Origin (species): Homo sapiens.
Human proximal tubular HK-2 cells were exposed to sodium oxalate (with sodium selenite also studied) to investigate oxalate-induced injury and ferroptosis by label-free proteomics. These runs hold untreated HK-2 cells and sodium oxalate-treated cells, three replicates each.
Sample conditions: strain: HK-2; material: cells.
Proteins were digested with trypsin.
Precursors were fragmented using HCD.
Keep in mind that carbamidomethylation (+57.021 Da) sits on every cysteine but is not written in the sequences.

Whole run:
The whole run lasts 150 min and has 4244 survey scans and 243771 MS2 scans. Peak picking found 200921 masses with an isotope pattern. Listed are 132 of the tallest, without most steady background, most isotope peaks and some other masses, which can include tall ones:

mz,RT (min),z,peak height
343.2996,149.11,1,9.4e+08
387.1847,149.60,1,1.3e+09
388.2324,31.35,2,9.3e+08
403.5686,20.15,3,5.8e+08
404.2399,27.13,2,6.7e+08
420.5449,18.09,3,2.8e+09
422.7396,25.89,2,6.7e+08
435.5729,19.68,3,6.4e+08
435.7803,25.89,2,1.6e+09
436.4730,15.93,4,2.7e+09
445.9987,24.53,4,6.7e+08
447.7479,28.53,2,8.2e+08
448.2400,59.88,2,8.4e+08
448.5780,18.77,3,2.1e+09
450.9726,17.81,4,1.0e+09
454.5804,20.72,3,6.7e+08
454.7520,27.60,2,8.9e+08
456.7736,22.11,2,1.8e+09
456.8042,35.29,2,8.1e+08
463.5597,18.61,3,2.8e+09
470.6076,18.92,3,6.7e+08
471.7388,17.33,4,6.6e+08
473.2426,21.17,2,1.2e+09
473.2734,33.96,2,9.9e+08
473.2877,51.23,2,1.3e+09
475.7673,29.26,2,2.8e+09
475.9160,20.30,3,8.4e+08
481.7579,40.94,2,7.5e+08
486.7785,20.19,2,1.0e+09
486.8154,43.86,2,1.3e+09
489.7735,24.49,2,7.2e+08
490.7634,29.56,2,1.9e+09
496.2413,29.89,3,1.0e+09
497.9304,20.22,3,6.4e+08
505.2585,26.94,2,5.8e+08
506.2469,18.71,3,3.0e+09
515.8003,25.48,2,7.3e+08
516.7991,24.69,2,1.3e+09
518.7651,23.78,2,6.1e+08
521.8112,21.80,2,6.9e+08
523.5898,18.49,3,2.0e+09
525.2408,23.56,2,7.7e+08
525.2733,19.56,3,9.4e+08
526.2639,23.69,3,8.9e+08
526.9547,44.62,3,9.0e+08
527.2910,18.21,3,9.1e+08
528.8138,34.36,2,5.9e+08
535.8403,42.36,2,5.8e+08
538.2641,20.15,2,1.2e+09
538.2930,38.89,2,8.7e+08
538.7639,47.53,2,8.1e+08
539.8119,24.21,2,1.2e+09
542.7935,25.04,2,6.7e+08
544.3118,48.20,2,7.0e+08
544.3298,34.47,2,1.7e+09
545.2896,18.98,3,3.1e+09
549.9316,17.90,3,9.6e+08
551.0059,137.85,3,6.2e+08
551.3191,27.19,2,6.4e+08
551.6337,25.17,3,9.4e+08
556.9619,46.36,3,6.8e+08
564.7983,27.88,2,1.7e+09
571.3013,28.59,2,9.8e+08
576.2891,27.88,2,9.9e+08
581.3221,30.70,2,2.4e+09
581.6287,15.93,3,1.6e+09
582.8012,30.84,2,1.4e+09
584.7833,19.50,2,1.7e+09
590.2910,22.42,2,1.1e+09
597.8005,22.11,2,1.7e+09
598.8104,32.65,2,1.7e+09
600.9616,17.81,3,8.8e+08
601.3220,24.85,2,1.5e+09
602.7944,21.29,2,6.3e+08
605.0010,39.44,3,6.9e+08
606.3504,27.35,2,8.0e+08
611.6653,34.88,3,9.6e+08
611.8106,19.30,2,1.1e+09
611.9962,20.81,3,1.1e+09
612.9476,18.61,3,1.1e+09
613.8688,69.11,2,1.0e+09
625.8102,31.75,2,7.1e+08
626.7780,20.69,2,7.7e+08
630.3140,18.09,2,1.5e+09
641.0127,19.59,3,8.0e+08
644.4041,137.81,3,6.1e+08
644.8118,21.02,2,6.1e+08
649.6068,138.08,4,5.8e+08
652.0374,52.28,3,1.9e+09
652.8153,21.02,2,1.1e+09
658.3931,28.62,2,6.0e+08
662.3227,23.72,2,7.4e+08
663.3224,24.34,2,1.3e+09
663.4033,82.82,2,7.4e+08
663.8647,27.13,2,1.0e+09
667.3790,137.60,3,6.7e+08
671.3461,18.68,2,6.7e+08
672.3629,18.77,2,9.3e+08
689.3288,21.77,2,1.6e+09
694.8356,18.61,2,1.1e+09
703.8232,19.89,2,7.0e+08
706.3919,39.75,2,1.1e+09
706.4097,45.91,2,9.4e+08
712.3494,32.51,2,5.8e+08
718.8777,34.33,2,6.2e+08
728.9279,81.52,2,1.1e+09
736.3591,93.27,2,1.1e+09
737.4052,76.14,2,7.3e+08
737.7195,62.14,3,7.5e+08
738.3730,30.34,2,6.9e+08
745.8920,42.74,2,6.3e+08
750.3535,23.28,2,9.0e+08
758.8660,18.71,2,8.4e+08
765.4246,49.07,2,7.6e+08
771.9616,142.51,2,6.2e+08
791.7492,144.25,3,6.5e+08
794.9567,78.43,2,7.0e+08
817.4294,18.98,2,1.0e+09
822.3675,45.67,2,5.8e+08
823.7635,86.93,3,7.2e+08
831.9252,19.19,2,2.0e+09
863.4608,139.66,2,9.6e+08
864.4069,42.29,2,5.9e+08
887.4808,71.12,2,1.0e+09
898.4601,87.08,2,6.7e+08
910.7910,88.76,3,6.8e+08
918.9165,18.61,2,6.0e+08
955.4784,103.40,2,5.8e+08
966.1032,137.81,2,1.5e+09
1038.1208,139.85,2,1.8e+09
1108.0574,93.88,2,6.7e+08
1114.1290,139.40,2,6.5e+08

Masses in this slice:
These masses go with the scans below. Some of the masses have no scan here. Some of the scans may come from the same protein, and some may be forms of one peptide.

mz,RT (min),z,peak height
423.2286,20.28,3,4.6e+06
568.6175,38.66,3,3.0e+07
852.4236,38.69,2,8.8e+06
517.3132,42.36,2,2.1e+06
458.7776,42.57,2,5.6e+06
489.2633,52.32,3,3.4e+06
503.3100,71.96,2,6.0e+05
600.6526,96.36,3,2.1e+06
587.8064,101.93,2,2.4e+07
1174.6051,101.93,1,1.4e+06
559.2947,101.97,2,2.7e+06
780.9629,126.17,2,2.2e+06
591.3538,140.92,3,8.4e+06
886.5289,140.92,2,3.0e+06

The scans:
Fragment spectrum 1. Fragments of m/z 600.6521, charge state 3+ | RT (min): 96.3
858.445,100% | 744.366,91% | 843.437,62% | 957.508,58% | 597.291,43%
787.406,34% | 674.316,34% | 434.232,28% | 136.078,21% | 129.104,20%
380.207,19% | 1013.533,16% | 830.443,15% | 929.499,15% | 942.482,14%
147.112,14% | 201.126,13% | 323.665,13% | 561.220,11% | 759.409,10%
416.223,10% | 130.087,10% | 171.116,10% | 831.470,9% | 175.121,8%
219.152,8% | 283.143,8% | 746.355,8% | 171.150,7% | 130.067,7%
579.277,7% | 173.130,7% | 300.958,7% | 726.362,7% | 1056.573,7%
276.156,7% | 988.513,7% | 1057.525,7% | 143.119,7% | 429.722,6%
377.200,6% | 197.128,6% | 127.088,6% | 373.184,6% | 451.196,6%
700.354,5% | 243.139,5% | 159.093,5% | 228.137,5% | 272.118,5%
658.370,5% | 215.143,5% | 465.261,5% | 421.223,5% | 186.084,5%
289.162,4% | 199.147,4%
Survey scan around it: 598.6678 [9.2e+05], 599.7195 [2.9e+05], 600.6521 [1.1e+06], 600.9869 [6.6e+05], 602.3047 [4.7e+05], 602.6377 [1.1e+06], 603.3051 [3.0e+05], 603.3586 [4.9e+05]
Sequence: SSDRDLLAVVFYGTEK [99%]
Protein: X-ray repair cross-complementing protein 6 (XRCC6, P12956)
Fragment ions: {"y1-H2O": 129.104, "y2-NH3 2+": 130.067, "y1-NH3": 130.087, "Y immonium": 136.078, "internal AV-CO": 143.119, "y1": 147.112, "internal AV": 171.116, "internal VV-CO": 171.150, "internal VV": 199.147, "b5-H2O 2+": 272.118, "y2": 276.156, "y3": 377.200, "y4-H2O": 416.223, "b8 2+": 429.722, "y4": 434.232, "b5": 561.220, "y5-H2O": 579.277, "y5": 597.291, "b6": 674.316, "y6-H2O": 726.362, "y6": 744.366, "a7": 759.409, "b7": 787.406, "a8": 830.443, "y7": 843.437, "b8": 858.445, "y8": 942.482, "b9": 957.508, "y9": 1013.533, "b10": 1056.573}

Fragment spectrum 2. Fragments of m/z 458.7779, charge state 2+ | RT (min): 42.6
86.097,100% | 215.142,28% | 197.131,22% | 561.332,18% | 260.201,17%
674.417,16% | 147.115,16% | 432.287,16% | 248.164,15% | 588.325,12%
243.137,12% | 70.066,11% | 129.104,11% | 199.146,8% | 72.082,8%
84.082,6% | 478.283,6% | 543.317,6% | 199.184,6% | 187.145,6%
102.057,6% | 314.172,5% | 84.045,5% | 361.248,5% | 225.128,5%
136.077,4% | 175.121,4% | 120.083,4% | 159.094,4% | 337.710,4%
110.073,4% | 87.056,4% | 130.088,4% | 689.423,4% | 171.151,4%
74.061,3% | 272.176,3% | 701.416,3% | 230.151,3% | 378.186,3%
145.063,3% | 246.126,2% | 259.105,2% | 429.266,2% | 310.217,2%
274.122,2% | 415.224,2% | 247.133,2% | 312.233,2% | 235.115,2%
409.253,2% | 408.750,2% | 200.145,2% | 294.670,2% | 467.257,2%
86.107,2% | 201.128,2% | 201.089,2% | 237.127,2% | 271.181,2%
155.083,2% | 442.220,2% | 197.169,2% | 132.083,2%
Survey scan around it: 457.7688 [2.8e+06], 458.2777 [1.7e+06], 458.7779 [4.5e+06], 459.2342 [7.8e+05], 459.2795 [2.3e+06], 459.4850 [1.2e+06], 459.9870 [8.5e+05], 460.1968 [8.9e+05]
Sequence: ELLEALTK [99%]
Protein: X-ray repair cross-complementing protein 6 (XRCC6, P12956)
Fragment ions: {"T immonium": 74.061, "E-H2O immonium": 84.045, "K-NH3 immonium": 84.082, "L/I immonium": 86.097, "a1": 102.057, "y1-H2O": 129.104, "y1-NH3": 130.088, "y1": 147.115, "internal EA": 201.089, "a2": 215.142, "b2-H2O": 225.128, "y2-H2O": 230.151, "b2": 243.137, "y2": 248.164, "internal LEA": 314.172, "y6 2+": 337.710, "y3": 361.248, "internal EALT": 415.224, "y4": 432.287, "b4-H2O": 467.257, "y5-H2O": 543.317, "y5": 561.332, "y6": 674.417}

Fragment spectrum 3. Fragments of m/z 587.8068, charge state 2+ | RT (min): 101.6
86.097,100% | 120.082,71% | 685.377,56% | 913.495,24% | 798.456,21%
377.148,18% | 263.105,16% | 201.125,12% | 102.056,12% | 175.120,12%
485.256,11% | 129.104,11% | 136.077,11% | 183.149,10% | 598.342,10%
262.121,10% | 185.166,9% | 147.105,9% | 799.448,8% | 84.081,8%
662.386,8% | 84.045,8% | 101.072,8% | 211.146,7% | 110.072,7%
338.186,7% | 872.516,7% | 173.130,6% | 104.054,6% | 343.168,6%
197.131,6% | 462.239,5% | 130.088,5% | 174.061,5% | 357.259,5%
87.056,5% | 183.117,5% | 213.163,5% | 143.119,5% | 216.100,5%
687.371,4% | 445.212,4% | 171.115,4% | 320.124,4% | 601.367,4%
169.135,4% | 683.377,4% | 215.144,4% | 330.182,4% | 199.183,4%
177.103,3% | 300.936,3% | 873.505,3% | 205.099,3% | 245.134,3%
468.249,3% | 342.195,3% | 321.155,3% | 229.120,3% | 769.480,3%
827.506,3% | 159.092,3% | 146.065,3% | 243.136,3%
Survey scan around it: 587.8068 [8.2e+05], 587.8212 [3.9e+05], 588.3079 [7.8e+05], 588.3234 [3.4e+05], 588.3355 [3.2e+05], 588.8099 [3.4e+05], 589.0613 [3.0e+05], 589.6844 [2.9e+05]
Sequence: GGFDISLFYR [99%]
Protein: X-ray repair cross-complementing protein 6 (XRCC6, P12956)
Fragment ions: {"L/I immonium": 86.097, "a2": 87.056, "F immonium": 120.082, "Y immonium": 136.077, "internal IS-CO": 173.130, "y1": 175.120, "internal GF-CO": 177.103, "internal IS": 201.125, "internal GF": 205.099, "internal DI": 229.120, "b3": 262.121, "internal FD": 263.105, "y2-NH3": 321.155, "y2": 338.186, "b4": 377.148, "y3": 485.256, "y4": 598.342, "y5": 685.377, "y6": 798.456, "y7": 913.495}

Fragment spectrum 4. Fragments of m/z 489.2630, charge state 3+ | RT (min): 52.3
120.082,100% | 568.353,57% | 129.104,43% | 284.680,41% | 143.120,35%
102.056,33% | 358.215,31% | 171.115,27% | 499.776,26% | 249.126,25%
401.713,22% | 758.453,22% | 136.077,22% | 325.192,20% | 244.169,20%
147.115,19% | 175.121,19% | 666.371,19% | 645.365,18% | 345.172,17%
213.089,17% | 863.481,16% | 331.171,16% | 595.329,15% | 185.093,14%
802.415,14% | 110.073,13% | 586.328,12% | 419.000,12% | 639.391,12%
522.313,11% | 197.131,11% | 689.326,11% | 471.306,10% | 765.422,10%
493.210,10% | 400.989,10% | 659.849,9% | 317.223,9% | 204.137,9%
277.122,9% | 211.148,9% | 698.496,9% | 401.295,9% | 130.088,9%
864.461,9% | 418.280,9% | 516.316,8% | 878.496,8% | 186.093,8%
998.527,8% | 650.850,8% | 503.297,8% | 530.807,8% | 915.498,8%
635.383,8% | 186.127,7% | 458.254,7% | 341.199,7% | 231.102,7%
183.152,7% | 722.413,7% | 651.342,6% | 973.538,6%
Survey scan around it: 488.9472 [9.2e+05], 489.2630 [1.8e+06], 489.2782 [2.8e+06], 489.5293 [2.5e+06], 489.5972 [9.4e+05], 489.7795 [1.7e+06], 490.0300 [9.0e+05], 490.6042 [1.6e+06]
Sequence: FEESSKLEDLLR [99%]
Protein: X-ray repair cross-complementing protein 6 (XRCC6, P12956)
Fragment ions: {"E immonium": 102.056, "F immonium": 120.082, "y1": 175.121, "a2": 249.126, "b2": 277.122, "y3": 401.295, "y4": 516.316, "y9 2+": 530.807, "y10-H2O 2+": 586.328, "y10 2+": 595.329, "y5": 645.365, "y11-H2O 2+": 650.850, "y11-NH3 2+": 651.342, "y11 2+": 659.849, "y6": 758.453}

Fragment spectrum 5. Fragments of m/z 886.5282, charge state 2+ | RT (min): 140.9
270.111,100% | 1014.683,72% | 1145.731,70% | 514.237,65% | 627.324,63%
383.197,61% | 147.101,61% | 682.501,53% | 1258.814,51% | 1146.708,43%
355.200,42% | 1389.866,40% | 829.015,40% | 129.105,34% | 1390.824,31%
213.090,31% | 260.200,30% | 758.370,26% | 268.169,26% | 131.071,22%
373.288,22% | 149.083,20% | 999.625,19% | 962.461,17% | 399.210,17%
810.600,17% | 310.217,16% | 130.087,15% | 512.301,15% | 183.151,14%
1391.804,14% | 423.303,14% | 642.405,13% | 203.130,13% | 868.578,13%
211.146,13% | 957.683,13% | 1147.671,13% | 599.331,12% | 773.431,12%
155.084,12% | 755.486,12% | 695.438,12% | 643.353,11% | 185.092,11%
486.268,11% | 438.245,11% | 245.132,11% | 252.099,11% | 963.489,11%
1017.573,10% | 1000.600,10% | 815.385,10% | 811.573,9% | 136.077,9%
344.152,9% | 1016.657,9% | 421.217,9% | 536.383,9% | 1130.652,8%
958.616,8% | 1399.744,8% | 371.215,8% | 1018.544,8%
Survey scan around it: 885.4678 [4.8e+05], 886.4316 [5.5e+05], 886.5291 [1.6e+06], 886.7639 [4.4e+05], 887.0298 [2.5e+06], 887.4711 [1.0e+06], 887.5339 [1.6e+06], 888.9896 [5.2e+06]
Sequence: DPGLMLMGFKPLVLLK [99%]
Protein: X-ray repair cross-complementing protein 6 (XRCC6, P12956)
Fragment ions: {"y1-H2O": 129.105, "y1-NH3": 130.087, "internal PG": 155.084, "internal PL-CO": 183.151, "a2": 185.092, "internal PL": 211.146, "b2": 213.090, "b3-H2O": 252.099, "y2": 260.200, "internal PGL": 268.169, "b3": 270.111, "internal PLV": 310.217, "a4": 355.200, "y3": 373.288, "b4": 383.197, "internal PGLM": 399.210, "internal PLVL": 423.303, "b5": 514.237, "internal PLVLL": 536.383, "a6": 599.331, "b6": 627.324, "y6": 682.501, "y12 2+": 695.438, "b7": 758.370, "y7": 810.600, "b8": 815.385, "y15 2+": 829.015, "b9": 962.461, "y9": 1014.683, "y10": 1145.731, "y11": 1258.814, "y12": 1389.866, "b13": 1399.744}

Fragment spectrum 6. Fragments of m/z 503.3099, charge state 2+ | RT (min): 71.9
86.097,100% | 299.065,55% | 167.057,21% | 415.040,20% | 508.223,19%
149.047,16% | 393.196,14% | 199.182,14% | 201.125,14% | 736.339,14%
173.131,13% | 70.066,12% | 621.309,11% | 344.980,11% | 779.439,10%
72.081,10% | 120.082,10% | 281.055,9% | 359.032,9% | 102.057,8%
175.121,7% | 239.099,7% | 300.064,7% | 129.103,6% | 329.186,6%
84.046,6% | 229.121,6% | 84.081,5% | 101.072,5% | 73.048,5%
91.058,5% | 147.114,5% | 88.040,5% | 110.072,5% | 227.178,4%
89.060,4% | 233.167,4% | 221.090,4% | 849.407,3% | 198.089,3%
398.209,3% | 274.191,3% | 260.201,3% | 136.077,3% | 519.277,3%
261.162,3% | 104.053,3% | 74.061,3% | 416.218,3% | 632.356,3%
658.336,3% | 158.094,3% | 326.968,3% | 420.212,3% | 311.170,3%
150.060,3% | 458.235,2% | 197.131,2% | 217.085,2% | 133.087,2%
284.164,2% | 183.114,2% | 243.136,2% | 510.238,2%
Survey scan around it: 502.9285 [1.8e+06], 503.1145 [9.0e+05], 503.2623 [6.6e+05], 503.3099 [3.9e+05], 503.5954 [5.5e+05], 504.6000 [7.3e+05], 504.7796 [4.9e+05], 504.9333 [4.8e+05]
Sequence: LIFLVDASK [70%]
Protein: X-ray repair cross-complementing protein 6 (XRCC6, P12956), if the peptide is right
Fragment ions: {"V immonium": 72.081, "K-NH3 immonium": 84.081, "L/I immonium": 86.097, "D immonium": 88.040, "F immonium": 120.082, "y1-H2O": 129.103, "y1": 147.114, "a2": 199.182, "b2": 227.178, "y4": 420.212, "y5": 519.277, "y6": 632.356, "y7": 779.439}

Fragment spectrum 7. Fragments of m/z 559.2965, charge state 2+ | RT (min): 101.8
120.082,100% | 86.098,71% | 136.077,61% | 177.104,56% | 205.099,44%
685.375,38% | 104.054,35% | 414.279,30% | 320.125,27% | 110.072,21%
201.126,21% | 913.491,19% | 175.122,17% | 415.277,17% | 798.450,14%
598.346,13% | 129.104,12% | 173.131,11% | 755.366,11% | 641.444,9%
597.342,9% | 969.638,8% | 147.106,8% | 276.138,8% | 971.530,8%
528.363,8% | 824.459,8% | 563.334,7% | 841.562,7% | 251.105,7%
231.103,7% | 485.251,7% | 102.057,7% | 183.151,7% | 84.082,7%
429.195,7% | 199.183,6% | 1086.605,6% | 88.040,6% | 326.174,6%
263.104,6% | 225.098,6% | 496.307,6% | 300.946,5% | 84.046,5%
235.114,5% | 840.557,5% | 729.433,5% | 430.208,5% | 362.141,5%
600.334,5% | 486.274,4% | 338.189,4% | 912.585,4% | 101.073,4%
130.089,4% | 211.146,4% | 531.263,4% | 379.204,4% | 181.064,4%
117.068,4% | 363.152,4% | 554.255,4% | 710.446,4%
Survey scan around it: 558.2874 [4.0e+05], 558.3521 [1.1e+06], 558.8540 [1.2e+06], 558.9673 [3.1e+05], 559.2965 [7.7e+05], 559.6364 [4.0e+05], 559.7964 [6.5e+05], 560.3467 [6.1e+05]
Relative to scan 3, this peptide measures about 57.02 Da lighter. The peaks in common include that scan's y1, y2, y3, y4, y5, y6 and y7. Shifted by that mass: scan 3's b3 to 205.099 (b2 here), b4 to 320.125 (b3 here).
Sequence: GFDISLFYR [99%]
Protein: X-ray repair cross-complementing protein 6 (XRCC6, P12956)
Fragment ions: {"L/I immonium": 86.098, "D immonium": 88.040, "F immonium": 120.082, "Y immonium": 136.077, "internal IS-CO": 173.131, "y1": 175.122, "a2": 177.104, "internal IS": 201.126, "b2": 205.099, "internal FD": 263.104, "b3": 320.125, "y2": 338.189, "y3": 485.251, "y4": 598.346, "y5": 685.375, "y6": 798.450, "y7": 913.491}

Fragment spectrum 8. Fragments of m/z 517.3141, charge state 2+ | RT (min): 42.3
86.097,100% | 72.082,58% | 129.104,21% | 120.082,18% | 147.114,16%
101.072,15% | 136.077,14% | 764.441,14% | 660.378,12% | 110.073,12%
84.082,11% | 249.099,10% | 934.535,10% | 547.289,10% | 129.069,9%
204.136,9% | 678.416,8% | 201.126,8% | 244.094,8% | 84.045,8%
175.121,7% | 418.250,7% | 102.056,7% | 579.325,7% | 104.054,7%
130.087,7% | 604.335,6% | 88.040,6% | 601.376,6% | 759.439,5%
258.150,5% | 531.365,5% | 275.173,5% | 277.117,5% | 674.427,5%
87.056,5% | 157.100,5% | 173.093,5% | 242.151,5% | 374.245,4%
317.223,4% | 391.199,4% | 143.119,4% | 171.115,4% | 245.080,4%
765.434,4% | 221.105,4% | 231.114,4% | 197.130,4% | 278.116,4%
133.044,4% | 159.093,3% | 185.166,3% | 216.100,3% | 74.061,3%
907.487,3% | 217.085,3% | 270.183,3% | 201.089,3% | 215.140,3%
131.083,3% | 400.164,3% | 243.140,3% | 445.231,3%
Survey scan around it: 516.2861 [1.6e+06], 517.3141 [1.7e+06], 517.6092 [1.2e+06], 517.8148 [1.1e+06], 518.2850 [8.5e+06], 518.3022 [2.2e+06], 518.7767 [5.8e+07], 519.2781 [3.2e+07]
Sequence: VGIYNLVQK [99%]
Protein: X-ray repair cross-complementing protein 6 (XRCC6, P12956)
Fragment ions: {"V immonium": 72.082, "Q-NH3 immonium": 84.045, "K-NH3 immonium": 84.082, "L/I immonium": 86.097, "N immonium": 87.056, "Q immonium": 101.072, "a2": 129.104, "y1-NH3": 130.087, "Y immonium": 136.077, "internal GI-CO": 143.119, "y1": 147.114, "b2": 157.100, "internal GI": 171.115, "y2-NH3": 258.150, "b3": 270.183, "y2": 275.173, "internal YN": 278.116, "y3": 374.245, "internal IYN": 391.199, "b5": 547.289, "y5": 601.376, "b6": 660.378, "b7": 759.439, "y6": 764.441, "y8": 934.535}

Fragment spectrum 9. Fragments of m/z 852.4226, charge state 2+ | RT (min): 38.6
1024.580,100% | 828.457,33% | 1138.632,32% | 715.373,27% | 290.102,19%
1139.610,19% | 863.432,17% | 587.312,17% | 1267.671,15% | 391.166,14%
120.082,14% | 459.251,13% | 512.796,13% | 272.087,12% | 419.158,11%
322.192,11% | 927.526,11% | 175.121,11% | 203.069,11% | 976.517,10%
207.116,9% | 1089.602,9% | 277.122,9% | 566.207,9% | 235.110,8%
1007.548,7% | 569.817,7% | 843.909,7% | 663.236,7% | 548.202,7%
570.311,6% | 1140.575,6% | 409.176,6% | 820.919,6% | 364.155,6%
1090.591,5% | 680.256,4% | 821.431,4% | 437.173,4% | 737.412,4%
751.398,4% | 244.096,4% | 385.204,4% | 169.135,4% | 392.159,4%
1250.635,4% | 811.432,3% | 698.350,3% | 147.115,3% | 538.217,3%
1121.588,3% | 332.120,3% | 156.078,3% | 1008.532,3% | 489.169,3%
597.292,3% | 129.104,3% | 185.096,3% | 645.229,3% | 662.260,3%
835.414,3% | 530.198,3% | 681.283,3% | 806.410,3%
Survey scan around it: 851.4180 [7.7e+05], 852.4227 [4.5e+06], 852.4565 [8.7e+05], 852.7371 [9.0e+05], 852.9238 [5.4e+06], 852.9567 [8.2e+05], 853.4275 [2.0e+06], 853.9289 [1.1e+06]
Sequence: SDSFENPVLQQHFR [99%]
Protein: X-ray repair cross-complementing protein 6 (XRCC6, P12956)
Fragment ions: {"F immonium": 120.082, "y1": 175.121, "b2": 203.069, "internal SF-CO": 207.116, "internal SF": 235.110, "internal EN": 244.096, "b3-H2O": 272.087, "internal FE": 277.122, "b3": 290.102, "y2": 322.192, "internal SFE": 364.155, "internal FEN": 391.166, "a4": 409.176, "b4-H2O": 419.158, "b4": 437.173, "y3": 459.251, "y8 2+": 512.796, "b5-H2O": 548.202, "y9 2+": 569.817, "y4": 587.312, "b6-NH3": 663.236, "b6": 680.256, "y5-NH3": 698.350, "y5": 715.373, "y12 2+": 751.398, "y6-NH3": 811.432, "y6": 828.457, "parent-NH3 2+": 843.909, "y7": 927.526, "y8-NH3": 1007.548, "y8": 1024.580, "y9-NH3": 1121.588, "y9": 1138.632, "y10-NH3": 1250.635, "y10": 1267.671}

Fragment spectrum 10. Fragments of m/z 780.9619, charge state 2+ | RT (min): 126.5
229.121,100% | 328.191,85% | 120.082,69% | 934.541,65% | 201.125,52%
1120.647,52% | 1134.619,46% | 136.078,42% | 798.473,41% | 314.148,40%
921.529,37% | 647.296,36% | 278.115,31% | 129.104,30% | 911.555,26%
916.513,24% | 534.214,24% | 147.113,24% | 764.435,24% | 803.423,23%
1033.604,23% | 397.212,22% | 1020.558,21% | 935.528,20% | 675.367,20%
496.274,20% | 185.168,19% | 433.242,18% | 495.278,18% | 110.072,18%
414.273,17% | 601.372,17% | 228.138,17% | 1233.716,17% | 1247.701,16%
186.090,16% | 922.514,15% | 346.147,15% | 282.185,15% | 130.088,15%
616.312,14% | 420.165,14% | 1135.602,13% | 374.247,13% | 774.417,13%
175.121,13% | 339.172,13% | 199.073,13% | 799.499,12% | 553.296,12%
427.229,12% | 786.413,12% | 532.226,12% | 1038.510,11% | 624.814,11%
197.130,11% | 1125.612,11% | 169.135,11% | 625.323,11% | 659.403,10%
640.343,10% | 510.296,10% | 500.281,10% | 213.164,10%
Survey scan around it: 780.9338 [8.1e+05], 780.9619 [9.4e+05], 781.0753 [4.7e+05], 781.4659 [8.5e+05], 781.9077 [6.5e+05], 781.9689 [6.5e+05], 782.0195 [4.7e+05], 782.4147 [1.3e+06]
Against scan 8, this peptide measures about 527.30 Da heavier. The peaks in common include that scan's y1, y3, y5, y6 and y8.
Sequence: DIVISVGIYNLVQK [99%]
Protein: X-ray repair cross-complementing protein 6 (XRCC6, P12956)
Fragment ions: {"y1-H2O": 129.104, "y1-NH3": 130.088, "Y immonium": 136.078, "y1": 147.113, "a2": 201.125, "b2": 229.121, "b3": 328.191, "y3": 374.247, "b5-H2O": 510.296, "y5": 601.372, "y6": 764.435, "y8": 934.541, "y9": 1033.604, "y10": 1120.647, "y11": 1233.716}

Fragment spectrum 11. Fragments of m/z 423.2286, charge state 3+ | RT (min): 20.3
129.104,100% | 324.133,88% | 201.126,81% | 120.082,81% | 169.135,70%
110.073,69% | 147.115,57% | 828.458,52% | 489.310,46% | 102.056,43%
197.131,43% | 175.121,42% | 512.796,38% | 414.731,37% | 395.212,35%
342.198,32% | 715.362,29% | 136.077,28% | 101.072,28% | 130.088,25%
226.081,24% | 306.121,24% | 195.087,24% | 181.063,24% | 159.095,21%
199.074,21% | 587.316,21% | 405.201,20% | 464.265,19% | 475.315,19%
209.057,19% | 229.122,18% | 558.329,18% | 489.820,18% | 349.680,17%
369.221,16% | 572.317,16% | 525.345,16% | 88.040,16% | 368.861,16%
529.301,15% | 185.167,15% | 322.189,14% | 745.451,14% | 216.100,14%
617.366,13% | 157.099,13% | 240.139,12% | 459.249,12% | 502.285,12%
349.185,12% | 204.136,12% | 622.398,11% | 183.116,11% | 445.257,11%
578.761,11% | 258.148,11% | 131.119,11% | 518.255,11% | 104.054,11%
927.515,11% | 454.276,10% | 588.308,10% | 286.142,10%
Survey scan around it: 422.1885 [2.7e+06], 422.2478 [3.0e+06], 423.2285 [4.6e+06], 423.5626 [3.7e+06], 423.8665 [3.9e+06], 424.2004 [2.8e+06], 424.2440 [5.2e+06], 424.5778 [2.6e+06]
Relative to scan 9, the neutral mass is about 436.17 Da lighter. Recurring here: scan 9's y1, y2, y3, y4, y5, y6, y7 and y8 2+.
Sequence: ENPVLQQHFR [99%]
Protein: X-ray repair cross-complementing protein 6 (XRCC6, P12956)
Fragment ions: {"Q immonium": 101.072, "a1": 102.056, "H immonium": 110.073, "F immonium": 120.082, "y1": 175.121, "a2": 216.100, "b2-H2O": 226.081, "y2": 322.189, "y8 3+": 342.198, "y5-NH3 2+": 349.680, "y6 2+": 414.731, "y3": 459.249, "y7 2+": 464.265, "y8 2+": 512.796, "y4": 587.316, "y5": 715.362, "y6": 828.458, "y7": 927.515}

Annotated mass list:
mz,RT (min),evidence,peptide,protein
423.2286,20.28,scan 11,ENPVLQQHFR,XRCC6
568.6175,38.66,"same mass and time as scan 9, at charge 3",SDSFENPVLQQHFR,XRCC6
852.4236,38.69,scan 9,SDSFENPVLQQHFR,XRCC6
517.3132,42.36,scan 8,VGIYNLVQK,XRCC6
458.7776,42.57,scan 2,ELLEALTK,XRCC6
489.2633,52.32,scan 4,FEESSKLEDLLR,XRCC6
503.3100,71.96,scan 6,LIFLVDASK (uncertain),"XRCC6, if the peptide is right"
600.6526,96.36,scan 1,SSDRDLLAVVFYGTEK,XRCC6
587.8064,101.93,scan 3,GGFDISLFYR,XRCC6
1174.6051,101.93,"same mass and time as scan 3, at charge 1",GGFDISLFYR,XRCC6
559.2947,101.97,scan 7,GFDISLFYR,XRCC6
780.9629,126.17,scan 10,DIVISVGIYNLVQK,XRCC6
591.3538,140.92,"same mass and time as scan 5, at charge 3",DPGLMLMGFKPLVLLK,XRCC6
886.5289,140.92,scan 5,DPGLMLMGFKPLVLLK,XRCC6

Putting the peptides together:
- Scans 1, 2, 3, 4, 5, 7, 8, 9, 10 and 11: 10 peptides of X-ray repair cross-complementing protein 6 (XRCC6, P12956). These scans cover residues 77-92, 209-218, 233-244, 266-279, 342-357, 475-488 and 598-605 of its 609 residues. Scan 6 may belong here too.